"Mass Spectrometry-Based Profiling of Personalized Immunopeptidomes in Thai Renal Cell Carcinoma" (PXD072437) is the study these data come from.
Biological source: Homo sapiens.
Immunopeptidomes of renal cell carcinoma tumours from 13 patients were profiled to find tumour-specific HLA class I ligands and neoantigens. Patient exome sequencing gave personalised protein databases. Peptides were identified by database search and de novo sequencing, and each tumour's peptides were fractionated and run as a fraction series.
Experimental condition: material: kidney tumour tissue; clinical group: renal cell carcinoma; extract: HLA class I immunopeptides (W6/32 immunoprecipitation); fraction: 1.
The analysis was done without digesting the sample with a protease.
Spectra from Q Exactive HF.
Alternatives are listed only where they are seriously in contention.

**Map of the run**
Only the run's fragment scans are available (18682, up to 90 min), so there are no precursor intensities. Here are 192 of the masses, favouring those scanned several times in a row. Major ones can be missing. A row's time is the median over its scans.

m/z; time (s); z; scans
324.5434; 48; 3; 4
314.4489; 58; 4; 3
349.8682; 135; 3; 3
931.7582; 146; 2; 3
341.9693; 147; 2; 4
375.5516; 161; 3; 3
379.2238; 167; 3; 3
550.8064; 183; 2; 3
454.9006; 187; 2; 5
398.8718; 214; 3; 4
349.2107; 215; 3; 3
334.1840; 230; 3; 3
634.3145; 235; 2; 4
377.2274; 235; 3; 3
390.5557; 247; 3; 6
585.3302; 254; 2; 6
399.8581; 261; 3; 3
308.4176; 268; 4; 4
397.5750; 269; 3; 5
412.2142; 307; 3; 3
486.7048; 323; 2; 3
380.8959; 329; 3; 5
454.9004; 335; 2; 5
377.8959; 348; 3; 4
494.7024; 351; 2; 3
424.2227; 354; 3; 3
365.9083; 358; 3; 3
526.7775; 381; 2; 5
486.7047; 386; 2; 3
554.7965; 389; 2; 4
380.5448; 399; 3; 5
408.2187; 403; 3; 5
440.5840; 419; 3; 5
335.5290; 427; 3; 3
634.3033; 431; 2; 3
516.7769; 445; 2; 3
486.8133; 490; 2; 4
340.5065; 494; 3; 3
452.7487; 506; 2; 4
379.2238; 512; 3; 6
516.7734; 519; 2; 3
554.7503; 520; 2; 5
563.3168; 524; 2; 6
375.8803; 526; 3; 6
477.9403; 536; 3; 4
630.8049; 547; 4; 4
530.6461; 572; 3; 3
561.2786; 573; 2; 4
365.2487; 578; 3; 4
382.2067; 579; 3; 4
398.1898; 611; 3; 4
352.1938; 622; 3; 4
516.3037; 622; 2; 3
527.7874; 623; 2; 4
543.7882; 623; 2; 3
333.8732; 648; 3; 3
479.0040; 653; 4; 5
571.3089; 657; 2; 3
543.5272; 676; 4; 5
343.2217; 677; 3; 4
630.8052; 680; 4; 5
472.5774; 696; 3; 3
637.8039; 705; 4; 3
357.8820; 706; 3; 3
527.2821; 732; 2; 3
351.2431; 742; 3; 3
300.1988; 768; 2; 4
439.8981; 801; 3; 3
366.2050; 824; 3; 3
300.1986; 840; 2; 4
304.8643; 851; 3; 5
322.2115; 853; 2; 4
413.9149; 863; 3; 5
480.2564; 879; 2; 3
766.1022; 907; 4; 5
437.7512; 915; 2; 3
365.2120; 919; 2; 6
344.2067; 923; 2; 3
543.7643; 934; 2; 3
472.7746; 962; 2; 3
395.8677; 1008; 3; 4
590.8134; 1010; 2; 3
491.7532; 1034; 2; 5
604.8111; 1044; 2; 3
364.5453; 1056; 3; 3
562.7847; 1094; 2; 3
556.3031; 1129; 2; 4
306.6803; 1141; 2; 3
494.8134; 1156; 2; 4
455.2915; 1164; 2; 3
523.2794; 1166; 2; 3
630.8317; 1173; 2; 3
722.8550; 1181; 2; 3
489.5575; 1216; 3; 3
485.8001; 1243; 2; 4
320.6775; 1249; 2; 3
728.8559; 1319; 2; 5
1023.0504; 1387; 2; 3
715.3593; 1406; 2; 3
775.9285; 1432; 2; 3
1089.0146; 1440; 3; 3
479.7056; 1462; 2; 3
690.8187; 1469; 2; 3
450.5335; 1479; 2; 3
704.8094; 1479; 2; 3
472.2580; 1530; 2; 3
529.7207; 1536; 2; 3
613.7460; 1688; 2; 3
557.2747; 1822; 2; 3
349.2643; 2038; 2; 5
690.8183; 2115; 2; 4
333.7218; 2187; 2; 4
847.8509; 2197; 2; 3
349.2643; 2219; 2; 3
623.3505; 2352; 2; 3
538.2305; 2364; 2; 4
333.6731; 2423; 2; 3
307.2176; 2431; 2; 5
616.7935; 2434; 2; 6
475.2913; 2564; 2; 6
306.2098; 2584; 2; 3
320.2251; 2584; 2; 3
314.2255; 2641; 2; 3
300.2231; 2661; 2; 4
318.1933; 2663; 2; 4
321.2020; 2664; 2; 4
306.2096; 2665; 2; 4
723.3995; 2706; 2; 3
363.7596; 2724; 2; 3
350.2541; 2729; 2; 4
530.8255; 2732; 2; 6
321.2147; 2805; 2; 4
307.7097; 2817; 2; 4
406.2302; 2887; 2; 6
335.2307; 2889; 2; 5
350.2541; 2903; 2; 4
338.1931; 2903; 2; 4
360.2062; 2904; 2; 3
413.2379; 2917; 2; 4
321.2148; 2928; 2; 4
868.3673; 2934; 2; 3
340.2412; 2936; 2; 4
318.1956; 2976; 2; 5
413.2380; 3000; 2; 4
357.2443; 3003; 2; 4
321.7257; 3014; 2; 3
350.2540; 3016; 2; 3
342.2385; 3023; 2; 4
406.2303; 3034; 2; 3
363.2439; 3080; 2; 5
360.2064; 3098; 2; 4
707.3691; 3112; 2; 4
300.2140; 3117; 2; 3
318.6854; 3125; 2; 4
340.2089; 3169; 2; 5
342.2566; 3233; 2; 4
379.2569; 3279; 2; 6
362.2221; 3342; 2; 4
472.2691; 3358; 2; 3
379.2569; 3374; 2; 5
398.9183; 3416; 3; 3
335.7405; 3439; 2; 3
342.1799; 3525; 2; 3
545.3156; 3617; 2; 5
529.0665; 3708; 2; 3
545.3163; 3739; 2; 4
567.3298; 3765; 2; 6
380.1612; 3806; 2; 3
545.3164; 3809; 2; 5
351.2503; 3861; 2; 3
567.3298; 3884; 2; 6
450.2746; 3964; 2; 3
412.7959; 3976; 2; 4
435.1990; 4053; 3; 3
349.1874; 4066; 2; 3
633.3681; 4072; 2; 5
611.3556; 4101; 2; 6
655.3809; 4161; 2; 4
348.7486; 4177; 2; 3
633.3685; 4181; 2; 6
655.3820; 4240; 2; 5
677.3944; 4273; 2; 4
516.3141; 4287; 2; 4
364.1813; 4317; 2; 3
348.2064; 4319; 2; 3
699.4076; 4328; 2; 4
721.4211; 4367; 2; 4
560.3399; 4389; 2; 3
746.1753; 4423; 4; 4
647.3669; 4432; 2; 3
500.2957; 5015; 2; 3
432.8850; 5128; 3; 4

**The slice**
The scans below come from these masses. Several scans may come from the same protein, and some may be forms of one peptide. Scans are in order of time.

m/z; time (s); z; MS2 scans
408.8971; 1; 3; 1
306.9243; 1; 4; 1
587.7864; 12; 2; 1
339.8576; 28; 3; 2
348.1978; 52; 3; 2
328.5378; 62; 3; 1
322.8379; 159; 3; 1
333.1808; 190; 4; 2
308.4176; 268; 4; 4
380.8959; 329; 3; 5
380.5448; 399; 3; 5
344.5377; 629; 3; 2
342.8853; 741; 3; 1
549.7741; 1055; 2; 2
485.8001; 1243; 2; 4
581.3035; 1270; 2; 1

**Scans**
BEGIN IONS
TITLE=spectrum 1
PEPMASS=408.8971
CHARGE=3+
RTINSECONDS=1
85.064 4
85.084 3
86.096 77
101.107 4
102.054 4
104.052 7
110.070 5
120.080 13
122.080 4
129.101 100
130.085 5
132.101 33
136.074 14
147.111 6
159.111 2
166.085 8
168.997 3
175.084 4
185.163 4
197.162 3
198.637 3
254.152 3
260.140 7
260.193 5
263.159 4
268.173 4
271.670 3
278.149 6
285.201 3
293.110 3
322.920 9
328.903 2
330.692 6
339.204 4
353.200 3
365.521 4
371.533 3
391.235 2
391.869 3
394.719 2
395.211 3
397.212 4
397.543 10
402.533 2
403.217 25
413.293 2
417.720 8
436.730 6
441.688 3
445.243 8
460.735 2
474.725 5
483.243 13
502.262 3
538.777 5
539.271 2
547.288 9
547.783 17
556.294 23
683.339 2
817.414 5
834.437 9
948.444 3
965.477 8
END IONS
Top hit: KRKEYEMKL
How sure: 99%
Source protein: Alpha-2-macroglobulin (A2M, P01023)
Interpreted peaks:
imm. L/I	86.10
a_1	101.11
imm. E	102.05
imm. M	104.05
y_1	132.10
imm. Y	136.07
b_3-NH3^2	198.64
internal MK	260.14
y_2	260.19
b_4-NH3^2	263.16
b_2-NH3	268.17
b_4^2	271.67
b_2	285.20
internal EY	293.11
b_5^2	353.20
y_3	391.24
precursor-NH3^3	403.22
b_3	413.29
b_6^2	417.72
b_7-NH3^2	474.73
b_7^2	483.24
y_4-H2O	502.26
b_8-NH3^2	538.78
b_8^2	547.29
y_5	683.34
b_6-NH3	817.41
b_6	834.44
b_7-NH3	948.44
b_7	965.48

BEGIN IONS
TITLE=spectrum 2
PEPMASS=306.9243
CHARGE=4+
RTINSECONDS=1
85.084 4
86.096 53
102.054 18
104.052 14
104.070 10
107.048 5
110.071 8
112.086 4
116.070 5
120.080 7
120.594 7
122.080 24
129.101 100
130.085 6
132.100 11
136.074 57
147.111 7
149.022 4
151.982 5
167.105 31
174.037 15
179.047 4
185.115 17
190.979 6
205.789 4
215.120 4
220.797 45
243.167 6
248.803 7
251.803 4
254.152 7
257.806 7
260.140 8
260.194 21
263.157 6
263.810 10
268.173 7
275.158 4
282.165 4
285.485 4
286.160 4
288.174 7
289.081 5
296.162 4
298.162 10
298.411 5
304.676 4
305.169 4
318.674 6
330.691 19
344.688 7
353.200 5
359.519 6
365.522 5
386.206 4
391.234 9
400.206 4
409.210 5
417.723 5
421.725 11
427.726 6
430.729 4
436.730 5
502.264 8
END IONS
Same neutral mass as scan 1, at another charge and at about the same time. Shared peaks include scan 1's b_5^2, b_6^2, y_1, y_2 and y_3.
Top hit: KRKEYEMKL
How sure: 99%
Source protein: Alpha-2-macroglobulin (A2M, P01023)
Interpreted peaks:
imm. L/I	86.10
imm. E	102.05
imm. M	104.05
imm. R-NH3	112.09
y_1	132.10
imm. Y	136.07
y_2-NH3	243.17
y_2	260.19
b_4-NH3^2	263.16
b_2-NH3	268.17
b_5-NH3^2	344.69
b_5^2	353.20
y_3	391.23
b_6-NH3^2	409.21
b_6^2	417.72
y_4-H2O	502.26

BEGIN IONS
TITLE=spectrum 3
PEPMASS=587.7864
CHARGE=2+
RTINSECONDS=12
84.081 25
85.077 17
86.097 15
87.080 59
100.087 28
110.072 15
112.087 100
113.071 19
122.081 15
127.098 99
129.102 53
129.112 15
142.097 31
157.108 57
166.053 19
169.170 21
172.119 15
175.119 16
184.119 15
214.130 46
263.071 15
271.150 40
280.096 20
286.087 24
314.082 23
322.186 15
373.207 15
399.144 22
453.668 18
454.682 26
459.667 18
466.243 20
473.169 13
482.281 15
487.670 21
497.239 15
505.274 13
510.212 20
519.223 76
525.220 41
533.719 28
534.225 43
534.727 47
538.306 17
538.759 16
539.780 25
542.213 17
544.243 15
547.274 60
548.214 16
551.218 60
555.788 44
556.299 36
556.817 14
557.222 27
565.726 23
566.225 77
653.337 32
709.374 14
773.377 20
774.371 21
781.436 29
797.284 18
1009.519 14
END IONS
Top hit: GRYYLKNNM[Oxidation]
How sure: 90%
Source protein: Rap guanine nucleotide exchange factor 2 (RAPGEF2, Q9Y4G8) (or a close relative)
Interpreted peaks:
imm. K-NH3	84.08
imm. L/I	86.10
imm. R-NH3	112.09
imm. R	129.11
y_1	166.05
b_2	214.13
y_2-NH3	263.07
y_2	280.10
precursor-CH4SO^2	555.79
b_5	653.34
b_6	781.44
b_8	1009.52

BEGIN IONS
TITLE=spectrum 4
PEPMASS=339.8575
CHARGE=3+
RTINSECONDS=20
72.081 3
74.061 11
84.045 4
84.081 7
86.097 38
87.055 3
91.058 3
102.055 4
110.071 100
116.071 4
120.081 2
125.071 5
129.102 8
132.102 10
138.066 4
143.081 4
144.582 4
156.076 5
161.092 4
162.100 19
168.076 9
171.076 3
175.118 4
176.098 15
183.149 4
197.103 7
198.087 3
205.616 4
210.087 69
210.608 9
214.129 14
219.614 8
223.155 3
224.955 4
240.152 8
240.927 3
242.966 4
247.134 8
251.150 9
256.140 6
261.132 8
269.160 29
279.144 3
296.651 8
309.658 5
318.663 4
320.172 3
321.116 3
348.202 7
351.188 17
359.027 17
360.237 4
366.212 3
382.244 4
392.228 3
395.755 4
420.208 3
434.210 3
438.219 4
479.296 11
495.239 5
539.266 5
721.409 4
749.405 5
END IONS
Top hit: GRHSTPLHL
How sure: 99%
Source protein: Poly [ADP-ribose] polymerase tankyrase-2 (TNKS2, Q9H2K2)
Interpreted peaks:
imm. T	74.06
imm. L/I	86.10
imm. H	110.07
y_1	132.10
b_3^2	176.10
b_2-NH3	197.10
b_4-H2O^2	210.61
b_2	214.13
b_4^2	219.61
y_4^2	240.15
y_2-H2O	251.15
b_5-H2O^2	261.13
y_2	269.16
b_6-H2O^2	309.66
b_6^2	318.66
internal PLH	348.20
b_3	351.19
y_3	382.24
b_4-H2O	420.21
b_4	438.22
y_4	479.30
b_5	539.27
a_7	721.41
b_7	749.41

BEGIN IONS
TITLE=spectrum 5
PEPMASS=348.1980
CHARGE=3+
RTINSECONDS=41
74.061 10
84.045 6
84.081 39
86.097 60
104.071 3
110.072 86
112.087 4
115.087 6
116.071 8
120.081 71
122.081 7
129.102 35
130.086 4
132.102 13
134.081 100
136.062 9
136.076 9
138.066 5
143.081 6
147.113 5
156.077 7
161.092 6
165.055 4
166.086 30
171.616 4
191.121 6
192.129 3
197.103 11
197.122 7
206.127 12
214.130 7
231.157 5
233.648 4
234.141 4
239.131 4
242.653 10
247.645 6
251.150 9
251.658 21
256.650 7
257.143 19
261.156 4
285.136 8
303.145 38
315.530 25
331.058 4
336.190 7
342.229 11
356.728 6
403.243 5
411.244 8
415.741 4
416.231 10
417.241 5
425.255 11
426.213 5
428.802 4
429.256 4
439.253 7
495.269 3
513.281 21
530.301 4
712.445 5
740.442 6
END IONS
Top hit: GRKSTPLHF
How sure: 99%
Source protein: Poly [ADP-ribose] polymerase tankyrase-2 (TNKS2, Q9H2K2)
Interpreted peaks:
imm. T	74.06
imm. K-NH3	84.08
imm. L/I	86.10
imm. H	110.07
imm. R-NH3	112.09
imm. F	120.08
y_1	166.09
b_3^2	171.62
b_2-NH3	197.10
b_4-H2O^2	206.13
b_2	214.13
internal LH	251.15
b_5-H2O^2	256.65
y_4^2	257.14
y_2-H2O	285.14
y_2	303.15
b_3	342.23
b_4-H2O	411.24
y_3	416.23
b_4	429.26
b_8^2	439.25
y_4-H2O	495.27
y_4	513.28
b_5	530.30
a_7	712.45
b_7	740.44

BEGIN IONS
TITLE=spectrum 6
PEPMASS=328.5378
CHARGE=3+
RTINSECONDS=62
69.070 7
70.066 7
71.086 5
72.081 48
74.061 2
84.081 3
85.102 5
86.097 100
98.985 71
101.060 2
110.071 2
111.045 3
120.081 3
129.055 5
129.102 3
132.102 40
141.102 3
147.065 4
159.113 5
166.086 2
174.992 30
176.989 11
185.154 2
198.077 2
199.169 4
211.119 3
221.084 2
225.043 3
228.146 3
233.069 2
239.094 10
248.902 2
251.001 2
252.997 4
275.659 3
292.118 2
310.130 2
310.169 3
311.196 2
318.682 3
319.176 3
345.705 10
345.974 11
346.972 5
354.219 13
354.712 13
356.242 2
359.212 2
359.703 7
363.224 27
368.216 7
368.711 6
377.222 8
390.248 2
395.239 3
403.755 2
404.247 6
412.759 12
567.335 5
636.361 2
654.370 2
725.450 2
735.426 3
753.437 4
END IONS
Top hit: ARKPNSVVI
How sure: 99%
Source protein: Developmentally-regulated GTP-binding protein 2 (DRG2, P55039)
Interpreted peaks:
imm. P	70.07
imm. V	72.08
imm. K-NH3	84.08
imm. L/I	86.10
y_1	132.10
b_2-NH3	211.12
b_2	228.15
b_5-NH3^2	275.66
b_6-H2O^2	318.68
b_6-NH3^2	319.18
b_3	356.24
b_7-H2O^2	368.22
b_7-NH3^2	368.71
b_7^2	377.22
b_5	567.34
b_6-H2O	636.36
b_6	654.37
b_7-H2O	735.43
b_7	753.44

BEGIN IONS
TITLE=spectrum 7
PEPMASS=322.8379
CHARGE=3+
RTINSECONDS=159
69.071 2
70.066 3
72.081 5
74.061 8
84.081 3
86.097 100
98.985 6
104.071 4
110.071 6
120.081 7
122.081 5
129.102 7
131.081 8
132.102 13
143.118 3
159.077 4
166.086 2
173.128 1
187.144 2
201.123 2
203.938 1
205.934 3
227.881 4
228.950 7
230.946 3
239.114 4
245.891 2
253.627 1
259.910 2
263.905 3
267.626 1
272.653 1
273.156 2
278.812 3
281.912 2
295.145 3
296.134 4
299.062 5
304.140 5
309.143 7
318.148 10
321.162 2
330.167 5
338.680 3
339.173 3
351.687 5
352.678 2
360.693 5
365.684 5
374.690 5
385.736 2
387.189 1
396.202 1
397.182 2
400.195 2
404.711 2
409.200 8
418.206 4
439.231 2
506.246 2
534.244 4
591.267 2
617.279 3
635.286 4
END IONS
Top hit: SAHTHTLSL
How sure: 99%
Source protein: Laminin subunit beta-2 (LAMB2, P55268)
Interpreted peaks:
imm. T	74.06
imm. L/I	86.10
imm. H	110.07
a_2	131.08
y_1	132.10
b_2	159.08
y_2-H2O	201.12
internal HT	239.11
b_5^2	267.63
b_3	296.13
b_6-H2O^2	309.14
b_6^2	318.15
b_7-H2O^2	365.68
b_7^2	374.69
b_4	397.18
b_8-H2O^2	409.20
b_8^2	418.21
internal HTLS	439.23
a_5	506.25
b_5	534.24
b_6-H2O	617.28
b_6	635.29

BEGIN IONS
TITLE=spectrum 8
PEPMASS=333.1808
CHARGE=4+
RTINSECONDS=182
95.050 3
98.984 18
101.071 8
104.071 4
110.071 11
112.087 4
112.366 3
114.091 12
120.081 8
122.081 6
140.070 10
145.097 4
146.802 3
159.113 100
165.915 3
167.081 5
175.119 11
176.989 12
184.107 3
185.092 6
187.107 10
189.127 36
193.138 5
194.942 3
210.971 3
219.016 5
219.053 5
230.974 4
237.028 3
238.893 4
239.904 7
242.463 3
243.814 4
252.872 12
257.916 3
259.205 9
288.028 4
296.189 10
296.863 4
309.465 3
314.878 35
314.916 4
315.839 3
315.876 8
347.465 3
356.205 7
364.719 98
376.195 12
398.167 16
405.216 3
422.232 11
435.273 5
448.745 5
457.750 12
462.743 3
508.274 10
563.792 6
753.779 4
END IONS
Top hit: SVQTADHRFLR
How sure: 99%
Source protein: Fascin (FSCN1, Q16658)
Interpreted peaks:
imm. Q	101.07
imm. H	110.07
imm. R-NH3	112.09
imm. F	120.08
a_2	159.11
y_1	175.12
b_2	187.11
y_4^2	296.19
y_5-NH3^2	356.21
y_5^2	364.72
y_6^2	422.23
y_3	435.27
y_7-H2O^2	448.75
y_7^2	457.75
y_8^2	508.27
y_9-NH3^2	563.79

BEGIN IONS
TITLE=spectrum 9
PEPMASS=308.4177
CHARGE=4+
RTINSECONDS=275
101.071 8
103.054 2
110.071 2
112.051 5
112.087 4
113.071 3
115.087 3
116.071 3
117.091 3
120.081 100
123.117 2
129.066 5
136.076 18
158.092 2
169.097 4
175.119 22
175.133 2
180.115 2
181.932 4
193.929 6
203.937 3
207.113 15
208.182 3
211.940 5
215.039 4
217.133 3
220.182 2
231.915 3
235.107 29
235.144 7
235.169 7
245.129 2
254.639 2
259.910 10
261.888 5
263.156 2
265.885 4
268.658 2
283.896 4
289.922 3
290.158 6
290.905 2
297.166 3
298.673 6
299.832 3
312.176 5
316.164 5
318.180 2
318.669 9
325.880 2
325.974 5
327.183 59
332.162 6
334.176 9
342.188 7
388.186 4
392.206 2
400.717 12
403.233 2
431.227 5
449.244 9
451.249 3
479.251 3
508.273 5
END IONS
Top hit: AYVPFGAGRHR
How sure: 99%
Source protein: Lanosterol 14-alpha demethylase (CYP51A1, Q16850)
Interpreted peaks:
internal GA-CO	101.07
imm. H	110.07
imm. R-NH3	112.09
imm. F	120.08
internal GA	129.07
imm. Y	136.08
y_1-NH3	158.09
y_1	175.12
a_2	207.11
internal PF-CO	217.13
b_2	235.11
internal PF	245.13
y_4-NH3^2	254.64
y_4^2	263.16
y_5-NH3^2	290.16
y_5^2	298.67
y_8^3	299.83
y_2	312.18
b_3-H2O	316.16
y_6-NH3^2	318.67
y_6^2	327.18
b_3	334.18
internal GAGR	342.19
y_7-NH3^2	392.21
y_7^2	400.72
a_4	403.23
b_4	431.23
y_8^2	449.24
y_3-NH3	451.25
y_4-NH3	508.27

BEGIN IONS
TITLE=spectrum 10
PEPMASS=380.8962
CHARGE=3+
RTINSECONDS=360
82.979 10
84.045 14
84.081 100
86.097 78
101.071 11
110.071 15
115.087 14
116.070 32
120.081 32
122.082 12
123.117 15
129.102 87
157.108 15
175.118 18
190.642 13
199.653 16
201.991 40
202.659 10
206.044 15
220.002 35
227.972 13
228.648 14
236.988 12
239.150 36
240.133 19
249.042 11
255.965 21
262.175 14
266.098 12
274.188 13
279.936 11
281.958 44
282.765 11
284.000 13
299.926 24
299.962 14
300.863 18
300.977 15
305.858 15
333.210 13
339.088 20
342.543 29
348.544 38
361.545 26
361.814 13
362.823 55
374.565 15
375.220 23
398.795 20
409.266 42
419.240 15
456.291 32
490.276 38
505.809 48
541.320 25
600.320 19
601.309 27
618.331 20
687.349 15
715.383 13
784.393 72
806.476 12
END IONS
Top hit: RRLPQAFRP
How sure: 99%
Source protein: Intercellular adhesion molecule 2 (ICAM2, P13598)
Interpreted peaks:
imm. Q-NH3	84.05
imm. L/I	86.10
imm. Q	101.07
y_1	116.07
imm. F	120.08
b_2^2	157.11
b_4^2	262.18
precursor-NH3^3	375.22
b_3-NH3	409.27
y_3	419.24
y_4	490.28
internal PQAFR	600.32
y_5-NH3	601.31
y_5	618.33
y_6	715.38

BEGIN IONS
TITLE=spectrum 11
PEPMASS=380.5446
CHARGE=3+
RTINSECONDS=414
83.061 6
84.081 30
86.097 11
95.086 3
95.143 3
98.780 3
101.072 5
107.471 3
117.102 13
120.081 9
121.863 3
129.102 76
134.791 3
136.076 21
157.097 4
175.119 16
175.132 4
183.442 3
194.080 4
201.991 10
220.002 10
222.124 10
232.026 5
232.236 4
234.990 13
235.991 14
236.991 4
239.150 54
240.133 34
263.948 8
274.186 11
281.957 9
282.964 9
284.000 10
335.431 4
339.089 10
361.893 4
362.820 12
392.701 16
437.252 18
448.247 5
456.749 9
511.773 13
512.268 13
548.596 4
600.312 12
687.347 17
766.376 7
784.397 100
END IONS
Top hit: VQKPSYYVR
How sure: 99%
Source protein: Perilipin-2 (PLIN2, Q99541)
Interpreted peaks:
imm. K-NH3	84.08
imm. Q	101.07
imm. Y	136.08
y_1	175.12
y_2	274.19
y_6^2	392.70
y_3	437.25
y_7^2	456.75
y_8-H2O^2	511.77
y_8-NH3^2	512.27
y_4	600.31
y_5	687.35
y_6-H2O	766.38
y_6	784.40

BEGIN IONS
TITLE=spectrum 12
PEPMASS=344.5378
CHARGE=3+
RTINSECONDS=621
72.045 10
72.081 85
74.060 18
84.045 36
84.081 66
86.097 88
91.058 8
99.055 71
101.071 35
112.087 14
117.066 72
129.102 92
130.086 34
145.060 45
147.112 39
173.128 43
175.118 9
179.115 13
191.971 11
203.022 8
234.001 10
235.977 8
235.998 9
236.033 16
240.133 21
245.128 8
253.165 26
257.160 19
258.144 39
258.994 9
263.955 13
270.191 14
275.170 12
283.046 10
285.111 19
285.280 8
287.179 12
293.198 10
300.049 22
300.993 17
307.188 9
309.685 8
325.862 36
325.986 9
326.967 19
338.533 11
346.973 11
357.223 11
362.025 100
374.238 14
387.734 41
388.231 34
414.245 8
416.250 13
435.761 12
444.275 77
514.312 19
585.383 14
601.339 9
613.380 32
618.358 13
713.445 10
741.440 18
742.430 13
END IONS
Top hit: GSLRPFVQK
How sure: 99%
Source protein: Beta/gamma crystallin domain-containing protein 1 (CRYBG1, Q9Y4K1)
Interpreted peaks:
imm. V	72.08
y_1^2	74.06
imm. Q-NH3	84.05
imm. K-NH3	84.08
imm. L/I	86.10
imm. Q	101.07
imm. R-NH3	112.09
a_2	117.07
y_1-H2O	129.10
y_1-NH3	130.09
b_2	145.06
y_1	147.11
b_3-H2O	240.13
y_2-H2O	257.16
b_3	258.14
y_2	275.17
y_5^2	309.69
precursor-H2O^3	338.53
internal SLR	357.22
y_3	374.24
y_6^2	387.73
b_4	414.25
y_7-NH3^2	435.76
y_7^2	444.28
internal LRPF	514.31
y_5	618.36

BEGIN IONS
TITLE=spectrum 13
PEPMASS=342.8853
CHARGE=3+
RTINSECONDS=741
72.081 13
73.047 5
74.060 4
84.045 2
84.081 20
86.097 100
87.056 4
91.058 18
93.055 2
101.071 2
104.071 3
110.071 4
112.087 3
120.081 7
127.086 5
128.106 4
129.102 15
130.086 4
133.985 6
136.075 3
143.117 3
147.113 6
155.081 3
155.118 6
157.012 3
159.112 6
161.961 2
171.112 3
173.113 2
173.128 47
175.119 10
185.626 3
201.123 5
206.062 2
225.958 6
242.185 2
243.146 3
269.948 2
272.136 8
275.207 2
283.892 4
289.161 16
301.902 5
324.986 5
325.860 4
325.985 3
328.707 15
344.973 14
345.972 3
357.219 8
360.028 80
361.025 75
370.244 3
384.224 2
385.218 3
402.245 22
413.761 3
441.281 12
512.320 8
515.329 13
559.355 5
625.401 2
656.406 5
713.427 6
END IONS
Top hit: KLQAALINR
How sure: 99%
Source protein: Golgin subfamily B member 1 (GOLGB1, Q14789)
Interpreted peaks:
imm. Q-NH3	84.05
imm. K-NH3	84.08
imm. L/I	86.10
imm. N	87.06
imm. Q	101.07
imm. R-NH3	112.09
y_1	175.12
b_3^2	185.63
b_2	242.19
y_2-NH3	272.14
y_2	289.16
b_3	370.24
internal LQAA	384.22
y_3-NH3	385.22
y_3	402.25
b_4	441.28
b_5	512.32
y_4	515.33
b_6	625.40

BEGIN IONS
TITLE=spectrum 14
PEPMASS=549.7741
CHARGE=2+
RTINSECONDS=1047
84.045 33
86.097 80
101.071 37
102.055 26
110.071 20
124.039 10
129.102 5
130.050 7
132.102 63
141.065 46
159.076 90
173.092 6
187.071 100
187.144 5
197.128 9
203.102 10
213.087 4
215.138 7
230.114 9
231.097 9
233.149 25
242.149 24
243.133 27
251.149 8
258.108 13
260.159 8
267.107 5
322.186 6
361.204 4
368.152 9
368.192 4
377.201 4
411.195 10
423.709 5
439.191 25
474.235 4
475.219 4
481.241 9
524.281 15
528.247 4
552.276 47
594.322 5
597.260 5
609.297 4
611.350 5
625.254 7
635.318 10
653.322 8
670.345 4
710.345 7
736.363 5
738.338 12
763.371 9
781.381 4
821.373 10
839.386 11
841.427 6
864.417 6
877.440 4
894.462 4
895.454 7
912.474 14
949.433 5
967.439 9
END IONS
Top hit: GEATEHLTQL
How sure: 99%
Source protein: Laminin subunit beta-2 (LAMB2, P55268)
Interpreted peaks:
imm. E-H2O	84.05
imm. L/I	86.10
imm. Q	101.07
imm. E	102.06
imm. H	110.07
y_1	132.10
a_2	159.08
internal AT	173.09
b_2	187.07
internal LT-CO	187.14
internal LT-H2O	197.13
internal TE-CO	203.10
internal TE-H2O	213.09
internal LT	215.14
a_3	230.11
internal TE	231.10
y_2-H2O	242.15
y_2-NH3	243.13
internal HL	251.15
b_3	258.11
y_2	260.16
internal EH	267.11
y_3	361.20
internal TEH	368.15
b_8-H2O^2	411.20
internal ATEH	439.19
b_9-H2O^2	475.22
internal TEHL	481.24
y_5-NH3	594.32
a_6	597.26
y_5	611.35
b_6	625.25
a_7	710.35
b_7	738.34
b_8-H2O	821.37
b_8	839.39
y_7	841.43
y_8-H2O	894.46
y_8-NH3	895.45
y_8	912.47
b_9-H2O	949.43
b_9	967.44

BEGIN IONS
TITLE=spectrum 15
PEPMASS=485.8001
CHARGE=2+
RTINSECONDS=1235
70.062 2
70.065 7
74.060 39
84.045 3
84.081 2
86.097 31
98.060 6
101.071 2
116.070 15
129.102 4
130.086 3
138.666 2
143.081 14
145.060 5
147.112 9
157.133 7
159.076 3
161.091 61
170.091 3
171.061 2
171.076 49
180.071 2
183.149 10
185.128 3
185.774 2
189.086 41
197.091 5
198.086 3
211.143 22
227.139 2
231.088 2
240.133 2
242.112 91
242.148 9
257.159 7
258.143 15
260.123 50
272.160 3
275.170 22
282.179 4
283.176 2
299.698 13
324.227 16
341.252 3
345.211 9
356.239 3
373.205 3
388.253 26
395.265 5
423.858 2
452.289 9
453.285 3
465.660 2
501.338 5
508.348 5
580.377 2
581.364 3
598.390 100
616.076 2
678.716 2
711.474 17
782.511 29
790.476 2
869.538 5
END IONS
Top hit: TSALPIIQK
How sure: 99%
Source protein: Perilipin-2 (PLIN2, Q99541)
Interpreted peaks:
imm. P	70.07
a_1	74.06
imm. Q-NH3	84.05
imm. K-NH3	84.08
imm. L/I	86.10
imm. Q	101.07
y_1-H2O	129.10
y_1-NH3	130.09
y_1	147.11
internal AL-CO	157.13
internal SA	159.08
a_2	161.09
b_2-H2O	171.08
internal LP-CO	183.15
internal AL	185.13
b_2	189.09
internal LP	211.14
b_3-H2O	242.11
internal IQ	242.15
y_2-H2O	257.16
y_2-NH3	258.14
b_3	260.12
internal SAL	272.16
y_2	275.17
internal ALP	282.18
y_5^2	299.70
internal LPI	324.23
a_4	345.21
y_6^2	356.24
b_4	373.21
y_3	388.25
internal ALPI	395.27
y_4	501.34
y_5-NH3	581.36
y_5	598.39
y_6	711.47
y_7	782.51
y_8	869.54

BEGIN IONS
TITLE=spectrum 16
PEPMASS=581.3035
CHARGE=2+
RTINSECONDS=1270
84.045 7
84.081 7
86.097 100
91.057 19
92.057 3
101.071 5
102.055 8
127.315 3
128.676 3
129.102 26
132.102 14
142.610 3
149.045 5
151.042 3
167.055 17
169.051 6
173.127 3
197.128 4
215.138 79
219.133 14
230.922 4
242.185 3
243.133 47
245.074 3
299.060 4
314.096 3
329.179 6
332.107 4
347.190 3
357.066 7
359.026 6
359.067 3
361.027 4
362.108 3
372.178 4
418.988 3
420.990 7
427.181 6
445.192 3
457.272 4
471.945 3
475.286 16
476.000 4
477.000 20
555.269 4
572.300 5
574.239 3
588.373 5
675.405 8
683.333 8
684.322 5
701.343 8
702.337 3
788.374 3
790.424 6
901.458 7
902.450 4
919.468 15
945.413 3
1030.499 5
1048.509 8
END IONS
Top hit: LEEDSLKQSL
How sure: 99%
Source protein: Protein prune homolog 2 (PRUNE2, Q8WUY3)
Interpreted peaks:
imm. E-H2O	84.05
imm. K-NH3	84.08
imm. L/I	86.10
imm. Q	101.07
imm. E	102.06
y_1	132.10
a_2	215.14
y_2	219.13
internal LK	242.19
b_2	243.13
internal ED	245.07
internal EDS-H2O	314.10
y_3-H2O	329.18
internal EDS	332.11
y_3	347.19
b_3	372.18
internal EDSL	445.19
y_4-H2O	457.27
y_4	475.29
precursor-H2O^2	572.30
b_5	574.24
y_5	588.37
y_6	675.41
y_7	790.42
y_8-H2O	901.46
y_8-NH3	902.45
y_8	919.47
b_9	1030.50
y_9	1048.51

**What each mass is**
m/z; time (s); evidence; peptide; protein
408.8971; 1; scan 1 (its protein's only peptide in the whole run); KRKEYEMKL; A2M (rests on one peptide)
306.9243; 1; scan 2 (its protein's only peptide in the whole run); KRKEYEMKL; A2M (rests on one peptide)
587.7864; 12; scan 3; GRYYLKNNM[Oxidation]; RAPGEF2 (or a close relative)
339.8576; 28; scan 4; GRHSTPLHL; TNKS2
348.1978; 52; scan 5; GRKSTPLHF; TNKS2
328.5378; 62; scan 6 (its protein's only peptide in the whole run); ARKPNSVVI; DRG2 (rests on one peptide)
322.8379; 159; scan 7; SAHTHTLSL; LAMB2
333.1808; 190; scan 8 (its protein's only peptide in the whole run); SVQTADHRFLR; FSCN1 (rests on one peptide)
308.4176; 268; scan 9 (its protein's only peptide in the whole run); AYVPFGAGRHR; CYP51A1 (rests on one peptide)
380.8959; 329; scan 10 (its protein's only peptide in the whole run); RRLPQAFRP; ICAM2 (rests on one peptide)
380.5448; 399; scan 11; VQKPSYYVR; PLIN2
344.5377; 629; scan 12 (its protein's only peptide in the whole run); GSLRPFVQK; CRYBG1 (rests on one peptide)
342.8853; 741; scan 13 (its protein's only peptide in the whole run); KLQAALINR; GOLGB1 (rests on one peptide)
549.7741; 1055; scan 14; GEATEHLTQL; LAMB2
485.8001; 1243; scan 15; TSALPIIQK; PLIN2
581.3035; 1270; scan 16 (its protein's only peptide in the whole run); LEEDSLKQSL; PRUNE2 (rests on one peptide)

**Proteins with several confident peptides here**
- Scans 4 and 5: 2 peptides of Poly [ADP-ribose] polymerase tankyrase-2 (TNKS2, Q9H2K2). These scans cover residues 56-64 and 677-685 of its 1166 residues.
- Scans 7 and 14: 2 peptides of Laminin subunit beta-2 (LAMB2, P55268). These scans cover residues 1270-1279 and 1394-1402 of its 1798 residues.
- Scans 11 and 15: 2 peptides of Perilipin-2 (PLIN2, Q99541). These scans cover residues 63-71 and 211-219 of its 437 residues.